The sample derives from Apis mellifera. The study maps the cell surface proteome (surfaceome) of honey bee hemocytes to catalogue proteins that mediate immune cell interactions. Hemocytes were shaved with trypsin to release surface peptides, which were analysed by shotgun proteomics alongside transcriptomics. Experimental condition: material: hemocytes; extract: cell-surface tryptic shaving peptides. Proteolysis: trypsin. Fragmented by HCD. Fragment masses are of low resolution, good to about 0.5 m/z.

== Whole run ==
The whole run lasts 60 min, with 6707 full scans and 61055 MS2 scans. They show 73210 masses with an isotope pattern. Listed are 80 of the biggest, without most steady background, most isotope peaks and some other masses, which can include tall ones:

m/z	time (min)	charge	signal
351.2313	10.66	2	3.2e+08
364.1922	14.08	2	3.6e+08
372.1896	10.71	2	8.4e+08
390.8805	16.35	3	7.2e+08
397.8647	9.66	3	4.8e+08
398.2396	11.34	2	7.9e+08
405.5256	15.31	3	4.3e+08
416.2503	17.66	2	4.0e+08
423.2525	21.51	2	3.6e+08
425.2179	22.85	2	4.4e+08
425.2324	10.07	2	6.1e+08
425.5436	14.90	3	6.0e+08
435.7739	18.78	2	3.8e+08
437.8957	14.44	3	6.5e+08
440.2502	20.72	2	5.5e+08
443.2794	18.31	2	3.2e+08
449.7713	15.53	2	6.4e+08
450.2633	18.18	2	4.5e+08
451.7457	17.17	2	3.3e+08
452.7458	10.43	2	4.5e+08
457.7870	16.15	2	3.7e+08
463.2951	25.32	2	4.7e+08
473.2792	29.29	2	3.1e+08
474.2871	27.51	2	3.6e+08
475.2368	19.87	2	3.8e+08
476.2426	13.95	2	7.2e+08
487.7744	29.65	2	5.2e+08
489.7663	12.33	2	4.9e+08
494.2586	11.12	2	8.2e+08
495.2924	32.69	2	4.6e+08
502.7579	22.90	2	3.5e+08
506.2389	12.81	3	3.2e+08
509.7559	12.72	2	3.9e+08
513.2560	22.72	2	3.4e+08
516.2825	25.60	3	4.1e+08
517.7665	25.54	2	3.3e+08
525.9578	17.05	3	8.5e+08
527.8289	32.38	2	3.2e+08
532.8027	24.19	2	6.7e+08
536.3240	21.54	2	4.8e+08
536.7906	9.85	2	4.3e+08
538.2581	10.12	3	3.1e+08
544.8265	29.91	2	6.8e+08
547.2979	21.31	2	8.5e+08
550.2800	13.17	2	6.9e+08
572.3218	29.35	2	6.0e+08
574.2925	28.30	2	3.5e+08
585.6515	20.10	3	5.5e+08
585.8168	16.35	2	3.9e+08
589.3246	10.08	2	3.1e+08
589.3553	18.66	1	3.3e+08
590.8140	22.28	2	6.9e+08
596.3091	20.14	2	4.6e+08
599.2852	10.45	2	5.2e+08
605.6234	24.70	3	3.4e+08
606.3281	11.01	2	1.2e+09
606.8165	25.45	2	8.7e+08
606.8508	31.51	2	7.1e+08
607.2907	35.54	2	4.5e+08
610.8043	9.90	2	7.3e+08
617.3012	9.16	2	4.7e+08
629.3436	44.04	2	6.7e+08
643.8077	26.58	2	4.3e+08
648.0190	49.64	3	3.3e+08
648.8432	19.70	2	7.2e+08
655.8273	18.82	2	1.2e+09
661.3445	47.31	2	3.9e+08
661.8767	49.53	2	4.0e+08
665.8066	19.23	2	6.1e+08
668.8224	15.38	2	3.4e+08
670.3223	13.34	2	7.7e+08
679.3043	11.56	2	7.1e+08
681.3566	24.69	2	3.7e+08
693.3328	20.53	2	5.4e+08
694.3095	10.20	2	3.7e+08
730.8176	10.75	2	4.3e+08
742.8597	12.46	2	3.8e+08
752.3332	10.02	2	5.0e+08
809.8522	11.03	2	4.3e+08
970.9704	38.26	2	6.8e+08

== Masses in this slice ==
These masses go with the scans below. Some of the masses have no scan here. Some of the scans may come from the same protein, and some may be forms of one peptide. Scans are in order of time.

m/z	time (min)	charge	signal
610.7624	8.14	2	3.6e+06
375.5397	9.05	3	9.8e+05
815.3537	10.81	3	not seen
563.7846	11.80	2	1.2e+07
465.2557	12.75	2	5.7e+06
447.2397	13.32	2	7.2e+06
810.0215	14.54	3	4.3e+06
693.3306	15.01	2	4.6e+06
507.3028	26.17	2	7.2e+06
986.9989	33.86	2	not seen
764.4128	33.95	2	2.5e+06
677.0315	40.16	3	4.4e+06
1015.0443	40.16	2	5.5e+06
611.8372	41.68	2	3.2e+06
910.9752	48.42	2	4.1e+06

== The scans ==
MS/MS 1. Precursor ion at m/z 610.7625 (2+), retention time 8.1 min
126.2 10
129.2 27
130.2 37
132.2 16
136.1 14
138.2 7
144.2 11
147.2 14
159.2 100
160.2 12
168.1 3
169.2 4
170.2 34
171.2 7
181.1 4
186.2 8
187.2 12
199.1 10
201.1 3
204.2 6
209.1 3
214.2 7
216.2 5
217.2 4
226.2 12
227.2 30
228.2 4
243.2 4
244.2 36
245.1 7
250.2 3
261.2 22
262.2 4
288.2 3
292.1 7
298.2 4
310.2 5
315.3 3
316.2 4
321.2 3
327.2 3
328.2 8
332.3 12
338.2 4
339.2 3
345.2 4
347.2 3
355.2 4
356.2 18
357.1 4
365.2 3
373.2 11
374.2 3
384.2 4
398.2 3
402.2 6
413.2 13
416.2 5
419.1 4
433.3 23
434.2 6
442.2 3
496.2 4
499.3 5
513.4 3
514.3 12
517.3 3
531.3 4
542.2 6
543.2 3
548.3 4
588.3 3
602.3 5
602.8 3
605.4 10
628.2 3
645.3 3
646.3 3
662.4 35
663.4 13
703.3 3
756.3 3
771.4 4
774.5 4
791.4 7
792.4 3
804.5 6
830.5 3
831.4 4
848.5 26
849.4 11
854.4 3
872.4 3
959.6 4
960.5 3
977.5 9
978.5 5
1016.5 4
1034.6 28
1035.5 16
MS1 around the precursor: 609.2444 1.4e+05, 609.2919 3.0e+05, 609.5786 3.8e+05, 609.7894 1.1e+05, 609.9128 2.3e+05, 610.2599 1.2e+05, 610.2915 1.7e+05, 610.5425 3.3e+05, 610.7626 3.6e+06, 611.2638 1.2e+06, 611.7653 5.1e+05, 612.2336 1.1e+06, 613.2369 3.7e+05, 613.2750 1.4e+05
Best match: WGEGEGGDTANK
Est. probability: 99%
Protein: Tetratricopeptide repeat protein 14 homolog isoform X1 (LOC726093, A0A7M7IQK5)
Peak assignments:
130.2 → y1-NH3
244.2 → b2
662.4 → y7
1034.6 → y11
129.2 → y1-H2O
848.5 → y9
433.3 → y4
261.2 → y2
356.2 → b3-NH3
1035.5 → y11 isotope
147.2 → y1
663.4 → y7 isotope
226.2 → b2-H2O
332.3 → y3
373.2 → b3
849.4 → y9 isotope
605.4 → y6
977.5 → y10
791.4 → y8
434.2 → y4 isotope
402.2 → a4
978.5 → y10 isotope
216.2 → a2
345.2 → a3
548.3 → y5
355.2 → b3-H2O
243.2 → y2-H2O
357.1 → b3-NH3 isotope
1016.5 → y11-H2O
831.4 → y9-NH3
830.5 → y9-H2O
374.2 → b3 isotope
315.3 → y3-NH3
792.4 → y8 isotope

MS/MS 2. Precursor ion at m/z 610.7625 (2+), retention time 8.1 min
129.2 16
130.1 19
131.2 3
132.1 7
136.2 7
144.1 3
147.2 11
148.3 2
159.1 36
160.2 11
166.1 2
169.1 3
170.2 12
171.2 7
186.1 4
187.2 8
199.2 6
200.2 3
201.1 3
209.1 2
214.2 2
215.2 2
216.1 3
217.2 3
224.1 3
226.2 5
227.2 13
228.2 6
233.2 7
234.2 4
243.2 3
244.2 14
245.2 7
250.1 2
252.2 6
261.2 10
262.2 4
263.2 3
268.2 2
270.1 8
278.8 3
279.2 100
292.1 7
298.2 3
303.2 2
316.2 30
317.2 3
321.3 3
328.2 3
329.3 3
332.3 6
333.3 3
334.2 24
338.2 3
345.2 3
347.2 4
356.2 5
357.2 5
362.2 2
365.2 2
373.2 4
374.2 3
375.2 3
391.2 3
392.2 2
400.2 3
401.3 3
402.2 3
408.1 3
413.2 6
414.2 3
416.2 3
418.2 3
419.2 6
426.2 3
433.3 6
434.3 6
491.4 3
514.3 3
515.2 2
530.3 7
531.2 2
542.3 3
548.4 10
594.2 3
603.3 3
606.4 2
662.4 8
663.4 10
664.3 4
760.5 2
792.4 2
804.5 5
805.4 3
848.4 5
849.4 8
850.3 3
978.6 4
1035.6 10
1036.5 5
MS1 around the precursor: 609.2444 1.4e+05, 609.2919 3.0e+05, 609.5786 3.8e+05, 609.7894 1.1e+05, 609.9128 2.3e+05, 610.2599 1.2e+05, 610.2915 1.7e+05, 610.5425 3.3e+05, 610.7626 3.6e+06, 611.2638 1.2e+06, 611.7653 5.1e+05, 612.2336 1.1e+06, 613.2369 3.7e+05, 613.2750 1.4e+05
Same precursor as scan 1 and at about the same time. Shared peaks include scan 1's b3, y1, y2, y3, y4, y5, y7 and y9.
Best match: WGEGEGGDTANK
Est. probability: 99%
Protein: Tetratricopeptide repeat protein 14 homolog isoform X1 (LOC726093, A0A7M7IQK5)
Peak assignments:
130.1 → y1-NH3
129.2 → y1-H2O
244.2 → b2
147.2 → y1
261.2 → y2
548.4 → y5
662.4 → y7
530.3 → y5-H2O
332.3 → y3
433.3 → y4
848.4 → y9
226.2 → b2-H2O
373.2 → b3
216.1 → a2
243.2 → y2-H2O
402.2 → a4
345.2 → a3
531.2 → y5-H2O isotope

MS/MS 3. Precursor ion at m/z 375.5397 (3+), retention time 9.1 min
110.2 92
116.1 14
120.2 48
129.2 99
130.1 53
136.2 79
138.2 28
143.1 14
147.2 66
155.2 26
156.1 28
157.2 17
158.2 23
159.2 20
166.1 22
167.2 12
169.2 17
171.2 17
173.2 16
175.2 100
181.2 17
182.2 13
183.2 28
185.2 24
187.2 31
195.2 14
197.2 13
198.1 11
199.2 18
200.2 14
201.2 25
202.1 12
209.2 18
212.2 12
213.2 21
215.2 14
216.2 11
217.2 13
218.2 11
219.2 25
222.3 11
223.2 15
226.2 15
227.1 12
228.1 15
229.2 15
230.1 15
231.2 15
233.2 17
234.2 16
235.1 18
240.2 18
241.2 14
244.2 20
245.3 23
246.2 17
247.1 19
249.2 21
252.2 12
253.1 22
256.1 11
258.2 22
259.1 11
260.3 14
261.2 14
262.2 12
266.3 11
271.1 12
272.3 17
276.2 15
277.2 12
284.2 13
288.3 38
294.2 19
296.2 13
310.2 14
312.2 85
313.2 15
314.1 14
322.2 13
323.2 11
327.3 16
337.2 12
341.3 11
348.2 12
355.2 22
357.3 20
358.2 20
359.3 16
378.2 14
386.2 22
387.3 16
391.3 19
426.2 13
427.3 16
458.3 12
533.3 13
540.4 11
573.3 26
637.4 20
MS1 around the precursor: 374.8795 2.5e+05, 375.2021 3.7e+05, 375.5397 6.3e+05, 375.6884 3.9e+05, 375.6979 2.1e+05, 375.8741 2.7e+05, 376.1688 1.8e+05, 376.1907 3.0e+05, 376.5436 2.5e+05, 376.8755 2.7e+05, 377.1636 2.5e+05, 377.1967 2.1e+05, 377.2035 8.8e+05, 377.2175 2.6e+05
Best match: EKDVIIDHR
Est. probability: 98%
Protein: Vigilin (412111, A0A7M7GQV2)
Peak assignments:
175.2 → y1
110.2 → Imm-H
312.2 → y2
187.2 → b3(2+)
258.2 → b2
427.3 → y3
540.4 → y4

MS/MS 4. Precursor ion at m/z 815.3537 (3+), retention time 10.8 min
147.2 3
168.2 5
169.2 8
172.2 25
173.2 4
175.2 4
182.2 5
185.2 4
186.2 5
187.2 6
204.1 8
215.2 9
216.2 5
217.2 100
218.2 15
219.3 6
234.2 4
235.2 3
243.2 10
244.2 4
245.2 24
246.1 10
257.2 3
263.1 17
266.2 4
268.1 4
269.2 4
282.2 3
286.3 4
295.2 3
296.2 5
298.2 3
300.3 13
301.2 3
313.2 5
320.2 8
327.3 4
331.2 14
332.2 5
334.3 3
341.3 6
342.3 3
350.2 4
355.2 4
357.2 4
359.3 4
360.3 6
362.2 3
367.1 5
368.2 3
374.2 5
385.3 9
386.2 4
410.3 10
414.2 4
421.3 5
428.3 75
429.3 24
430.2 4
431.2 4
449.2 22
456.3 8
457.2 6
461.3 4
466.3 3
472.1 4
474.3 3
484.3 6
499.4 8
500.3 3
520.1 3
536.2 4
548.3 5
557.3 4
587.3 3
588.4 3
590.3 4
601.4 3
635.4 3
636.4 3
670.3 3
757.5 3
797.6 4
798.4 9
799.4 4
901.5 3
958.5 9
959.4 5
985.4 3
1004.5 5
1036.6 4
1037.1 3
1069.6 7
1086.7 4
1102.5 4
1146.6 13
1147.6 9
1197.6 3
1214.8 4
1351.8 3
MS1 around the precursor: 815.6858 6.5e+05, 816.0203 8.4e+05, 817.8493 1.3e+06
Best match: MLEGGDDVM[Oxidation]EHQQGSGGSNAPPSK
Est. probability: 99%
Protein: Tetratricopeptide repeat protein 14 homolog isoform X1 (LOC726093, A0A7M7IQK5)
Peak assignments:
217.2 → a2
428.3 → y4
429.3 → y4 isotope
245.2 → b2
331.2 → y3
410.3 → y4-H2O
958.5 → y11
499.4 → y5
959.4 → y11 isotope
313.2 → y3-H2O
374.2 → b3
234.2 → y2
1086.7 → y12
901.5 → y10
147.2 → y1
757.5 → y8
500.3 → y5 isotope
1351.8 → y14

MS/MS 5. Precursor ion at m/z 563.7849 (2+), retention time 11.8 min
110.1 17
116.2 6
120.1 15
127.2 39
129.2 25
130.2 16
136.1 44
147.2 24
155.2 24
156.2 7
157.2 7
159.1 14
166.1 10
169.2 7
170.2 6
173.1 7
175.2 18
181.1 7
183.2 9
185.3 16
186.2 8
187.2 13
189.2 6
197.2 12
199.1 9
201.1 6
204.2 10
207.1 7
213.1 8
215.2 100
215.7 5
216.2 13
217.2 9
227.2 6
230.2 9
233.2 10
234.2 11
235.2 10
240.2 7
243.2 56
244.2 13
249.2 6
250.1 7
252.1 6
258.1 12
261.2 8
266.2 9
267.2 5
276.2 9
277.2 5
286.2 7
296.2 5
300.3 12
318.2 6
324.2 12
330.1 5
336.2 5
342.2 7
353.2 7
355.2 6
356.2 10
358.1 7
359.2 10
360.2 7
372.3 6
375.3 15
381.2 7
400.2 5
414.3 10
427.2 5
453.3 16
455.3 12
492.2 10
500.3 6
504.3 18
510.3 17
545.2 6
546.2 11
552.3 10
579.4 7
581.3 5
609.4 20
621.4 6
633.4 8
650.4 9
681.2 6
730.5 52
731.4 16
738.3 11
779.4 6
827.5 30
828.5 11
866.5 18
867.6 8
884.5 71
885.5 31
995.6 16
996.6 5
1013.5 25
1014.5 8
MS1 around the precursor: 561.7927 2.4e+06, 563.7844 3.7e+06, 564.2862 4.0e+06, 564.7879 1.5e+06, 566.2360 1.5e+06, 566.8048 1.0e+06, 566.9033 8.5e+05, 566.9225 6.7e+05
Best match: IEGPPEEVEK
Est. probability: 99%
Protein: Vigilin (412111, A0A7M7GQV2)
Peak assignments:
215.2 → a2
884.5 → y8
243.2 → b2
730.5 → y6
885.5 → y8 isotope
827.5 → y7
129.2 → y1-H2O
1013.5 → y9
147.2 → y1
504.3 → y4
866.5 → y8-H2O
731.4 → y6 isotope
995.6 → y9-H2O
375.3 → y3
300.3 → b3
828.5 → y7 isotope
414.3 → y7(2+)
276.2 → y2
1014.5 → y9 isotope
633.4 → y5
867.6 → y8-H2O isotope

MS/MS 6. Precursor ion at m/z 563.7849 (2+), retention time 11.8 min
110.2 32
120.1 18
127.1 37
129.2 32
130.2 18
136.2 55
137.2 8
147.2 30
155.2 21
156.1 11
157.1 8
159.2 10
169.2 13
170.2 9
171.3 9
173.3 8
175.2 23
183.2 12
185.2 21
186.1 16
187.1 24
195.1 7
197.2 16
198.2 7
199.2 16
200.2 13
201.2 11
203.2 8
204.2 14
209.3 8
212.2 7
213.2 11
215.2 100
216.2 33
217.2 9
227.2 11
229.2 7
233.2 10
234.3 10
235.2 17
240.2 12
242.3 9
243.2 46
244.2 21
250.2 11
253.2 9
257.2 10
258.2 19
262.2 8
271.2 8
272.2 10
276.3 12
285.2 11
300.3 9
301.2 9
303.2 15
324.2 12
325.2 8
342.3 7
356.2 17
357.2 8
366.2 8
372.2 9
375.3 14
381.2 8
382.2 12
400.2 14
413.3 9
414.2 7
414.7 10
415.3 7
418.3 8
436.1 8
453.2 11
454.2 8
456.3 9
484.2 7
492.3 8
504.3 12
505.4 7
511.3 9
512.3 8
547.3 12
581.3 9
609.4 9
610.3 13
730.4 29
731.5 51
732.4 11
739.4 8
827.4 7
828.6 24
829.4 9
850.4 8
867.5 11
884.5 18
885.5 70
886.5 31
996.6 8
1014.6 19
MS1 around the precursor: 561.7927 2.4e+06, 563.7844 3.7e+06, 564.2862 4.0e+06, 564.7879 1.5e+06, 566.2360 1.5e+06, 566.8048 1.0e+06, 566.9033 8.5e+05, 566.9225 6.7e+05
The same precursor as scan 5 and at about the same time. Recurring here: scan 5's b3, y1, y2, y3, y4, y6, y7 and y8.
Best match: IEGPPEEVEK
Est. probability: 99%
Protein: Vigilin (412111, A0A7M7GQV2)
Peak assignments:
215.2 → a2
243.2 → b2
129.2 → y1-H2O
147.2 → y1
730.4 → y6
258.2 → y2-H2O
884.5 → y8
375.3 → y3
504.3 → y4
276.3 → y2
272.2 → a3
300.3 → b3
996.6 → y9-NH3
827.4 → y7

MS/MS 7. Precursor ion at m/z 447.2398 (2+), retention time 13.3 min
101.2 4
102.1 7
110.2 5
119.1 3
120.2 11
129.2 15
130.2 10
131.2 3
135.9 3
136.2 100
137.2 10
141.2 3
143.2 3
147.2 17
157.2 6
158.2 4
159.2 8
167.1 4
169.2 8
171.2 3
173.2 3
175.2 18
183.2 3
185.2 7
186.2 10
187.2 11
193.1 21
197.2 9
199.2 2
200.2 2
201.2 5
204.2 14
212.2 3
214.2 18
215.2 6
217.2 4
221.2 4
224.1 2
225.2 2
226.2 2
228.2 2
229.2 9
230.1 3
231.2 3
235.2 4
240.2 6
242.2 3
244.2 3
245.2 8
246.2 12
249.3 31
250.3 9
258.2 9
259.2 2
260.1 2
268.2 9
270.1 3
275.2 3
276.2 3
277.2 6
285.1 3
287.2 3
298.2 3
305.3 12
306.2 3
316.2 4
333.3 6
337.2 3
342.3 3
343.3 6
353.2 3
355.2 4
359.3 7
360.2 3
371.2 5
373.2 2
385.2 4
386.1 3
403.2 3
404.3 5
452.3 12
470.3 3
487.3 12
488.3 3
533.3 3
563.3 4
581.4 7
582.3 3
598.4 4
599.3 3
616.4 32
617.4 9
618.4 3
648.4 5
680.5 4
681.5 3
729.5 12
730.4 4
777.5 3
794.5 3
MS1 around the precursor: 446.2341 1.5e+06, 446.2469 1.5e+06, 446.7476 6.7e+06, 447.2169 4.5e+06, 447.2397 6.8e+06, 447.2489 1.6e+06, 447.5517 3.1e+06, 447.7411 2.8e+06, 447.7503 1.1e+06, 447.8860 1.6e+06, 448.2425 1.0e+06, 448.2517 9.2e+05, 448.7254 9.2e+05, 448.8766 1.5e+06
Best match: VNVEFTGK
Est. probability: 99%
Protein: Vigilin (412111, A0A7M7GQV2)
Peak assignments:
214.2 → b2
147.2 → y1
129.2 → y1-H2O
204.2 → y2
729.5 → b7-H2O
305.3 → y3
452.3 → y4
120.2 → Imm-F
187.2 → y2-NH3
186.2 → a2 or y2-H2O
197.2 → b2-NH3
581.4 → y5
680.5 → y6
777.5 → y7-NH3
794.5 → y7
582.3 → y5 isotope
287.2 → y3-H2O

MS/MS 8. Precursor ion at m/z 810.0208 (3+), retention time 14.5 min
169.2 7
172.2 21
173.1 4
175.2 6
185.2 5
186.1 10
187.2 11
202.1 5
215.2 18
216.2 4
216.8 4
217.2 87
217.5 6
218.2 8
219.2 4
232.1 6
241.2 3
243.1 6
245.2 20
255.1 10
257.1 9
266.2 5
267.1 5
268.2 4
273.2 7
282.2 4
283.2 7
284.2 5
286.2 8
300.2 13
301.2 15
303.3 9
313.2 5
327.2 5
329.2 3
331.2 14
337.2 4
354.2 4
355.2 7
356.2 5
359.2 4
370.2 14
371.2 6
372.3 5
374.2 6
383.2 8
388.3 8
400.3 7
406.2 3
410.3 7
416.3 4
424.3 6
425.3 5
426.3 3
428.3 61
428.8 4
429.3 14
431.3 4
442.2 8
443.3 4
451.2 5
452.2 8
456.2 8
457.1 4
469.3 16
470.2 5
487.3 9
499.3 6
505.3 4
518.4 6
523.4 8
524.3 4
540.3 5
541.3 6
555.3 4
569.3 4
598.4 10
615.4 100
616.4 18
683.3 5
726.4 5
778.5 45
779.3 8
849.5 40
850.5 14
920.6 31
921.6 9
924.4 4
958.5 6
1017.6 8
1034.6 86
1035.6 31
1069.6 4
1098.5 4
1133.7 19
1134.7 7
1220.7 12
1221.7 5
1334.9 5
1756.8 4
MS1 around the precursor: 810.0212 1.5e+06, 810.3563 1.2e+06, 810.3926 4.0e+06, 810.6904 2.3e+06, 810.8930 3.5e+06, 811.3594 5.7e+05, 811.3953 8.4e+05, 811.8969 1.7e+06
Relative to scan 4, the neutral mass is about 16.00 Da lighter. Recurring here: scan 4's b2, b3, y3, y4, y5 and y11.
Best match: MLEGGDDVMEHQQGSGGSNAPPSK
Est. probability: 90%
Protein: Tetratricopeptide repeat protein 14 homolog isoform X1 (LOC726093, A0A7M7IQK5)
Peak assignments:
217.2 → a2
428.3 → y4
245.2 → b2
331.2 → y3
410.3 → y4-H2O
374.2 → b3
958.5 → y11
499.3 → y5
313.2 → y3-H2O
431.3 → b4

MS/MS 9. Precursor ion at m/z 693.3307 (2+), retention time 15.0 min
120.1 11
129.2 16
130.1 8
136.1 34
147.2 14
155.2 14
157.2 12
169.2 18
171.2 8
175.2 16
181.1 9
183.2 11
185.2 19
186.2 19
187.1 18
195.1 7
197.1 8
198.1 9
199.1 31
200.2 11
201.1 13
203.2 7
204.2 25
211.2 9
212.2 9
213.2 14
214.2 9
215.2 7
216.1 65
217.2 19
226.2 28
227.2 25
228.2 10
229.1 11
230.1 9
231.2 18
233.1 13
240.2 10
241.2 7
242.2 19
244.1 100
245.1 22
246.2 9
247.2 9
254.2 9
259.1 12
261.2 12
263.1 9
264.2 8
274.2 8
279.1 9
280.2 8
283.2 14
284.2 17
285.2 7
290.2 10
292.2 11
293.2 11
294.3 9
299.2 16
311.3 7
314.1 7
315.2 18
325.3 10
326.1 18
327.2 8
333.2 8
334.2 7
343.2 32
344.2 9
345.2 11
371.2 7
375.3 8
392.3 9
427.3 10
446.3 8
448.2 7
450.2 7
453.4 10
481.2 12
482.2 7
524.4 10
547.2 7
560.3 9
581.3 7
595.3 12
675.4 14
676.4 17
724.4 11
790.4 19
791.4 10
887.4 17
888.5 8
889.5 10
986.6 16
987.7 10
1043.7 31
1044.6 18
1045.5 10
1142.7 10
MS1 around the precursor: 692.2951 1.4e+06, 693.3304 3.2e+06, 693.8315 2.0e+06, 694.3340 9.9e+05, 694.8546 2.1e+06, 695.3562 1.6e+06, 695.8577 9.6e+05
Best match: NEVGPVDDNLEGK
Est. probability: 99%
Protein: Tetratricopeptide repeat protein 14 homolog isoform X1 (LOC726093, A0A7M7IQK5)
Peak assignments:
244.1 → b2
216.1 → a2
343.2 → b3
1043.7 → y10
226.2 → b2-H2O
204.2 → y2
790.4 → y7
315.2 → a3 or y3-H2O
326.1 → b3-NH3
1044.6 → y10 isotope
986.6 → y9
129.2 → y1-H2O
147.2 → y1
675.4 → y6
987.7 → y9 isotope
791.4 → y7 isotope
1142.7 → y11
889.5 → y8
325.3 → b3-H2O
560.3 → y5
446.3 → y4
333.2 → y3

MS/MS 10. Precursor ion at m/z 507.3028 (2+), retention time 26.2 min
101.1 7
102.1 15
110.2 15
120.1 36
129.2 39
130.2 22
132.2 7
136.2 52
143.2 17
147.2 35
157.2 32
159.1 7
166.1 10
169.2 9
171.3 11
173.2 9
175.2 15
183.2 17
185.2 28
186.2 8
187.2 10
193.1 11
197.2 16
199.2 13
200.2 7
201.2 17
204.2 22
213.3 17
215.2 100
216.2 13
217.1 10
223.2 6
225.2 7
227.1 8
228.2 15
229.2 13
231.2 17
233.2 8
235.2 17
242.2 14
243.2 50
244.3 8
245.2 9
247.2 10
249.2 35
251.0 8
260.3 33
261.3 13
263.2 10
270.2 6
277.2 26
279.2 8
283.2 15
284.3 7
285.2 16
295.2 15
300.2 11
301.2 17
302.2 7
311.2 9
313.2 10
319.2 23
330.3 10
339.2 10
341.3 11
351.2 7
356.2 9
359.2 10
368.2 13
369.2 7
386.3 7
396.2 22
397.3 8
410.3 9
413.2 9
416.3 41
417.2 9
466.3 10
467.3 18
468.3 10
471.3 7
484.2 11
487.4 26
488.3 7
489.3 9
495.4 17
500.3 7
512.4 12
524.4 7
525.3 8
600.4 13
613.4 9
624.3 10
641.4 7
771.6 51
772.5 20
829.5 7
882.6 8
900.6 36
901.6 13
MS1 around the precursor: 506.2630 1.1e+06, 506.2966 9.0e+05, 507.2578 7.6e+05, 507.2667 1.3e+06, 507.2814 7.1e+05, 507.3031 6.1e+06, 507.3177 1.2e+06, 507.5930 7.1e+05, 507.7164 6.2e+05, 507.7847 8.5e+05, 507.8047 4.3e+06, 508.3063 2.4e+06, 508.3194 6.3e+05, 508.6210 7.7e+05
Best match: IEGNLAGVLK
Est. probability: 99%
Protein: Vigilin (412111, A0A7M7GQV2)
Peak assignments:
215.2 → a2
771.6 → y8
243.2 → b2
416.3 → y4
129.2 → y1-H2O
900.6 → y9
147.2 → y1
260.3 → y2
487.4 → y5
396.2 → b4-H2O
772.5 → y8 isotope
242.2 → y2-H2O
901.6 → y9 isotope
600.4 → y6
341.3 → y3-H2O
300.2 → b3
359.2 → y3
417.2 → y4 isotope
882.6 → y9-H2O
488.3 → y5 isotope
225.2 → b2-H2O

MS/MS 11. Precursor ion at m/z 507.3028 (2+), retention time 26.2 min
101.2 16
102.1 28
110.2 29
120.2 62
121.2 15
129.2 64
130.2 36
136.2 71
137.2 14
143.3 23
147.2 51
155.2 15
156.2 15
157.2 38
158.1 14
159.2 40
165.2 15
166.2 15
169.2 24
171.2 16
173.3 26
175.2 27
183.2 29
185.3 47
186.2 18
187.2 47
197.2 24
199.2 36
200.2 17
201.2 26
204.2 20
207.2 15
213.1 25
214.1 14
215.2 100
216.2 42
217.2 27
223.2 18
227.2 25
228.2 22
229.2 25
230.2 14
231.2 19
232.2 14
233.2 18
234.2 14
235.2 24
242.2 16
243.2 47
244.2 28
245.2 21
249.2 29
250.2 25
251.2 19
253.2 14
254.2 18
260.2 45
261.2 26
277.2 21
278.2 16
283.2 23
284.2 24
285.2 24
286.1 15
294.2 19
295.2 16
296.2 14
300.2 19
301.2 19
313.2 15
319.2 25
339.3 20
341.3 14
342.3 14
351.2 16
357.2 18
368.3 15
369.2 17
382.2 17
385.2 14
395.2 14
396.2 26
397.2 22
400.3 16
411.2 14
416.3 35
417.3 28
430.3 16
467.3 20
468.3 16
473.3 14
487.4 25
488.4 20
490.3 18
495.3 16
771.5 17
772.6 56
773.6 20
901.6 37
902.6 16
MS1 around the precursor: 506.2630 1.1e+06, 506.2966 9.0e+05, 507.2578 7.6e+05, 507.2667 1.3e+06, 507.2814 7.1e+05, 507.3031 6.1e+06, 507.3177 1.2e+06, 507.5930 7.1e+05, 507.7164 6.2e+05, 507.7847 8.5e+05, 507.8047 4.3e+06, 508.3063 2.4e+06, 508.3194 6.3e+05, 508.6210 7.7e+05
The same precursor as scan 10 and at about the same time. Recurring here: scan 10's b2, b3, y1, y2, y4, y5 and y8.
Best match: IEGNLAGVLK
Est. probability: 90%
Protein: Vigilin (412111, A0A7M7GQV2)
Peak assignments:
215.2 → a2
129.2 → y1-H2O
147.2 → y1
243.2 → b2
260.2 → y2
416.3 → y4
396.2 → b4-H2O
487.4 → y5
300.2 → b3
771.5 → y8
242.2 → y2-H2O
341.3 → y3-H2O

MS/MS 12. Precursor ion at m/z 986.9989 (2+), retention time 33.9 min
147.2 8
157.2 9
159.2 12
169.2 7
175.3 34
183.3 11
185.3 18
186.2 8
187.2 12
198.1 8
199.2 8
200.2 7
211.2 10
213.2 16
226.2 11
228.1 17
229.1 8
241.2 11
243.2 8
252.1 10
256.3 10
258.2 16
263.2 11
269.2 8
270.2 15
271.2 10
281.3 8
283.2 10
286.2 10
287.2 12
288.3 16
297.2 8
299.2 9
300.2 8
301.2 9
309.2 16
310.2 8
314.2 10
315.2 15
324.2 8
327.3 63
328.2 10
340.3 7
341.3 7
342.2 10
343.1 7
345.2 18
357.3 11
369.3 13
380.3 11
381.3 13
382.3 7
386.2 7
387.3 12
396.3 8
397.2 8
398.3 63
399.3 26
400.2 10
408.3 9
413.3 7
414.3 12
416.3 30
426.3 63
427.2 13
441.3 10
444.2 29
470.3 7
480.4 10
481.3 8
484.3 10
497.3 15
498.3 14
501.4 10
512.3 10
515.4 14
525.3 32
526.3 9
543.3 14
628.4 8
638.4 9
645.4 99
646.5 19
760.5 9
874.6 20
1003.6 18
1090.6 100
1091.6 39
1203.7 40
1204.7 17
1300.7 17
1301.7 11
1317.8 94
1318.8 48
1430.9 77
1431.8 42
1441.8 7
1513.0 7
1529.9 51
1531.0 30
Best match: EGTGVVINISENDGSNVIR
Est. probability: 99%
Protein: Vigilin (412111, A0A7M7GQV2)
Peak assignments:
1090.6 → y10
645.4 → y6
1317.8 → y12
1430.9 → y13
426.3 → b5-H2O
327.3 → b4-H2O
1529.9 → y14
1318.8 → y12 isotope
1431.8 → y13 isotope
1203.7 → y11
1091.6 → y10 isotope
175.3 → y1
525.3 → b6-H2O
416.3 → a5
1531.0 → y14 isotope
444.2 → b5
874.6 → y8
646.5 → y6 isotope
1003.6 → y9
345.2 → b4
1204.7 → y11 isotope
1300.7 → y12-NH3 or a13
288.3 → y2 or b3
270.2 → b3-H2O
543.3 → b6
515.4 → a6
427.2 → b5-H2O isotope
387.3 → y3
187.2 → b2
159.2 → a2
501.4 → y4
157.2 → y1-H2O
760.5 → y7
526.3 → b6-H2O isotope
638.4 → b7-H2O
1513.0 → y14-NH3
169.2 → b2-H2O

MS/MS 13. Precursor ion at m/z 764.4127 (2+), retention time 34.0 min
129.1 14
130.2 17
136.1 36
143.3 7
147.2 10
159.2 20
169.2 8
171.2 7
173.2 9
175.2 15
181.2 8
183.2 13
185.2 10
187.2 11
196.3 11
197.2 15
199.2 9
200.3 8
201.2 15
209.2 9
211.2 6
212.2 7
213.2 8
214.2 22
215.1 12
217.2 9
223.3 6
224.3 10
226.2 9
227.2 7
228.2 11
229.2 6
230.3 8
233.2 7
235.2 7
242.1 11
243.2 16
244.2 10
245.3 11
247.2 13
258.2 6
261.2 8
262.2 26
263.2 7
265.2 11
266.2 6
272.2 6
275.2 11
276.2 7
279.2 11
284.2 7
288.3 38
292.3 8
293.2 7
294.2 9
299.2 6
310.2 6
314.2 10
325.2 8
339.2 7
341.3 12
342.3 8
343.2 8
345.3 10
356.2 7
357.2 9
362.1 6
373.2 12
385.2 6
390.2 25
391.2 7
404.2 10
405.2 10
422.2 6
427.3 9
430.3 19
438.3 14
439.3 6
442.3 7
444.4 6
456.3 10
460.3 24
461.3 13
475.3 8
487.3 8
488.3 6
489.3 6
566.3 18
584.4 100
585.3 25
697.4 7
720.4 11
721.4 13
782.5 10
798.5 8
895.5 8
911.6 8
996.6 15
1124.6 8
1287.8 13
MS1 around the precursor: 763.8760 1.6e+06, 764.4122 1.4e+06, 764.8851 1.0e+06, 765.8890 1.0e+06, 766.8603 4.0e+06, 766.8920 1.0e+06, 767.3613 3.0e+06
Best match: FNQVQITIPGPGEK
Est. probability: 99%
Protein: Vigilin (412111, A0A7M7GQV2)
Peak assignments:
584.4 → y6
262.2 → b2
585.3 → y6 isotope
390.2 → b3
430.3 → y4
566.3 → y6-H2O
130.2 → y1-NH3
129.1 → y1-H2O
373.2 → b3-NH3
456.3 → y9(2+)
147.2 → y1
798.5 → y8
911.6 → y9
487.3 → y5
697.4 → y7
391.2 → b3 isotope
258.2 → y2-H2O
362.1 → a3

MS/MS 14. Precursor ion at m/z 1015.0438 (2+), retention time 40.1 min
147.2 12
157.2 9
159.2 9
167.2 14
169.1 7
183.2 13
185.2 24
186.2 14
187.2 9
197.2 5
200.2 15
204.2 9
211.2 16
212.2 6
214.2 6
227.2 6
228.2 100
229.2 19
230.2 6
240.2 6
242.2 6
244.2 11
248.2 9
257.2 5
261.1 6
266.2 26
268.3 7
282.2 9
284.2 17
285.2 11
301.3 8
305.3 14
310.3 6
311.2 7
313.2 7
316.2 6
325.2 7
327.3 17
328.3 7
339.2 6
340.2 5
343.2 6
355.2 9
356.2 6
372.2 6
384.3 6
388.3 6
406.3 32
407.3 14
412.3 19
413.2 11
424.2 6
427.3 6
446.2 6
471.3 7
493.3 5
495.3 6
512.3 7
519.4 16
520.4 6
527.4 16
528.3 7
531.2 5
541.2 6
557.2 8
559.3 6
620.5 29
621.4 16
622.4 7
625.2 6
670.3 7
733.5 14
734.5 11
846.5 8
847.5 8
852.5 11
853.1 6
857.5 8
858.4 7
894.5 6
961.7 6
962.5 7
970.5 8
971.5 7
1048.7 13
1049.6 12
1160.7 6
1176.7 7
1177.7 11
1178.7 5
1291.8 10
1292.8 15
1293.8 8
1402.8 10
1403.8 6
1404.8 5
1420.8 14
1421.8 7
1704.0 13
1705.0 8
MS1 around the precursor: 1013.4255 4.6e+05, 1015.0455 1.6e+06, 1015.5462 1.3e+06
Best match: INVPSVQDQSDIITITGTK
Est. probability: 99%
Protein: Vigilin (412111, A0A7M7GQV2)
Peak assignments:
228.2 → b2
406.3 → y4
620.5 → y6
327.3 → b3
211.2 → b2-NH3
519.4 → y5
200.2 → a2
305.3 → y3
733.5 → y7
1048.7 → y10
147.2 → y1
1291.8 → y12
1402.8 → y13-NH3
248.2 → y2
846.5 → y8
1176.7 → y11
424.2 → b4
520.4 → y5 isotope
310.3 → b3-NH3
961.7 → y9
1403.8 → y13-NH3 isotope
388.3 → y4-H2O
493.3 → b5-H2O

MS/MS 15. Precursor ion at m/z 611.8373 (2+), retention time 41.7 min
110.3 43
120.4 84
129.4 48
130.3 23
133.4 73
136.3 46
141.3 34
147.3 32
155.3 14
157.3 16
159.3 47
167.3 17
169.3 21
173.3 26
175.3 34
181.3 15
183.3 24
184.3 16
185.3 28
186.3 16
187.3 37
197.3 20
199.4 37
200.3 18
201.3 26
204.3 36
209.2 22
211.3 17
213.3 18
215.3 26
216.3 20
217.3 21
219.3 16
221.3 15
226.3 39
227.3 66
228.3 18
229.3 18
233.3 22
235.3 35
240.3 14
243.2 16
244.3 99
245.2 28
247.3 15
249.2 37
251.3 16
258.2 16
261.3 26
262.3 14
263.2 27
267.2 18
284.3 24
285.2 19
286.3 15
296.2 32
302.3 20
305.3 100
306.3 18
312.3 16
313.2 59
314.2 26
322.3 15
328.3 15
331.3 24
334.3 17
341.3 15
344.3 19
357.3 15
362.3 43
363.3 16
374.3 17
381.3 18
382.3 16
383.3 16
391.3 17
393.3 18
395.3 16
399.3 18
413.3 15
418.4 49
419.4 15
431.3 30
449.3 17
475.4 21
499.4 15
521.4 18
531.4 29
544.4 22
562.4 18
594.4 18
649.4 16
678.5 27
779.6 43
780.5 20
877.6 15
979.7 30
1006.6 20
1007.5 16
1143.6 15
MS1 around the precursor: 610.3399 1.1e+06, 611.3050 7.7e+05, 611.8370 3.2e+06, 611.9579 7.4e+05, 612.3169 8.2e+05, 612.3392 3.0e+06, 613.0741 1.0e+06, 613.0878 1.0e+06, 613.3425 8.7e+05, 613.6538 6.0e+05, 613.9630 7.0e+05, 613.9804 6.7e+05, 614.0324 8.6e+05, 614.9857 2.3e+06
Best match: DQSLTFLITGK
Est. probability: 99%
Protein: Vigilin (412111, A0A7M7GQV2)
Peak assignments:
305.3 → y3
244.3 → b2
120.4 → Imm-F
227.3 → b2-NH3
313.2 → b3-H2O
418.4 → y4
779.6 → y7
226.3 → b2-H2O
204.3 → y2
147.3 → y1
979.7 → y9
531.4 → y5
678.5 → y6
331.3 → b3
780.5 → y7 isotope
419.4 → y4 isotope

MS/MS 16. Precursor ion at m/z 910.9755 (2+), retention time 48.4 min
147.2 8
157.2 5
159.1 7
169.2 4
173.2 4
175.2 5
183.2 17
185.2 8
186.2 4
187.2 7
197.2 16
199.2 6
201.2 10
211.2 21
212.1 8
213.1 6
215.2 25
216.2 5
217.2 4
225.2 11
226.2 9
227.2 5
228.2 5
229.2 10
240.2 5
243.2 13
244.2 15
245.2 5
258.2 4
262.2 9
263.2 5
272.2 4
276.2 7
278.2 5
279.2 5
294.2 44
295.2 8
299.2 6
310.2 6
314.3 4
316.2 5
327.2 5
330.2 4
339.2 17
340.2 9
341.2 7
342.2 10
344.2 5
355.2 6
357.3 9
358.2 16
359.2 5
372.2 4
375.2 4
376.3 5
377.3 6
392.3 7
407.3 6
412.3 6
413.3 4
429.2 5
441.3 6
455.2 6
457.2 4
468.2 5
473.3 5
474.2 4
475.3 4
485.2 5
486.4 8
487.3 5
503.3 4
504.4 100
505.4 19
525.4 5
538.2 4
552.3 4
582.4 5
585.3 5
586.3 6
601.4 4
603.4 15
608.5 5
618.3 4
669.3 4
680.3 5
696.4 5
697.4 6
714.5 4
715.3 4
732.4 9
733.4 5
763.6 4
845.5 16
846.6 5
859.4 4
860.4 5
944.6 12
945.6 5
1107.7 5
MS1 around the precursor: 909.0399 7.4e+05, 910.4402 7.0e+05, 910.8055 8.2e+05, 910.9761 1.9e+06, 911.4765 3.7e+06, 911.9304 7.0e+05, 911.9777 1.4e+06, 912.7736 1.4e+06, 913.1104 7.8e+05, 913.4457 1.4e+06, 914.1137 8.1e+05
Best match: ELNENNYVLEVPIFK
Est. probability: 99%
Protein: Vigilin (412111, A0A7M7GQV2)
Peak assignments:
504.4 → y4
294.2 → y2
215.2 → a2
505.4 → y4 isotope
339.2 → b3-H2O
845.5 → y7
603.4 → y5
243.2 → b2
944.6 → y8
225.2 → b2-H2O
357.3 → b3
732.4 → y6
147.2 → y1
276.2 → y2-H2O
407.3 → y3
697.4 → b6-NH3
945.6 → y8 isotope
733.4 → y6 isotope
696.4 → b6-H2O
1107.7 → y9
860.4 → b7-NH3
468.2 → b4-H2O
859.4 → b7-H2O

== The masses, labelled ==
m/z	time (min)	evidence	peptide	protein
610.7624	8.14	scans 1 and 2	WGEGEGGDTANK	Tetratricopeptide repeat protein 14 homolog isoform X1 (A0A7M7IQK5)
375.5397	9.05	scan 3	EKDVIIDHR	Vigilin (A0A7M7GQV2)
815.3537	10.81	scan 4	MLEGGDDVM[Oxidation]EHQQGSGGSNAPPSK	Tetratricopeptide repeat protein 14 homolog isoform X1 (A0A7M7IQK5)
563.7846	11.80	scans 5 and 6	IEGPPEEVEK	Vigilin (A0A7M7GQV2)
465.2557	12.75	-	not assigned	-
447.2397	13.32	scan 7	VNVEFTGK	Vigilin (A0A7M7GQV2)
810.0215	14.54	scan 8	MLEGGDDVMEHQQGSGGSNAPPSK	Tetratricopeptide repeat protein 14 homolog isoform X1 (A0A7M7IQK5)
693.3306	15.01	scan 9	NEVGPVDDNLEGK	Tetratricopeptide repeat protein 14 homolog isoform X1 (A0A7M7IQK5)
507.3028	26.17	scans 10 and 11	IEGNLAGVLK	Vigilin (A0A7M7GQV2)
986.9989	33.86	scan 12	EGTGVVINISENDGSNVIR	Vigilin (A0A7M7GQV2)
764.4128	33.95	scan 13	FNQVQITIPGPGEK	Vigilin (A0A7M7GQV2)
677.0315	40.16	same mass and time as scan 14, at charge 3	INVPSVQDQSDIITITGTK	Vigilin (A0A7M7GQV2)
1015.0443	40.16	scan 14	INVPSVQDQSDIITITGTK	Vigilin (A0A7M7GQV2)
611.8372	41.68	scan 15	DQSLTFLITGK	Vigilin (A0A7M7GQV2)
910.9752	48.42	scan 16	ELNENNYVLEVPIFK	Vigilin (A0A7M7GQV2)

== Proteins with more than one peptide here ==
- Scans 1, 2, 4, 8 and 9: 3 peptides of Tetratricopeptide repeat protein 14 homolog isoform X1 (LOC726093, A0A7M7IQK5). These scans cover residues 1181-1204 and 1224-1248 of its 1273 residues.
- Scans 3, 5, 6, 7, 10, 11, 12, 13, 14, 15 and 16: 9 peptides of Vigilin (412111, A0A7M7GQV2). These scans cover residues 98-108, 160-178, 373-380, 386-395, 439-467, 484-492, 512-525 and 551-565 of its 1233 residues.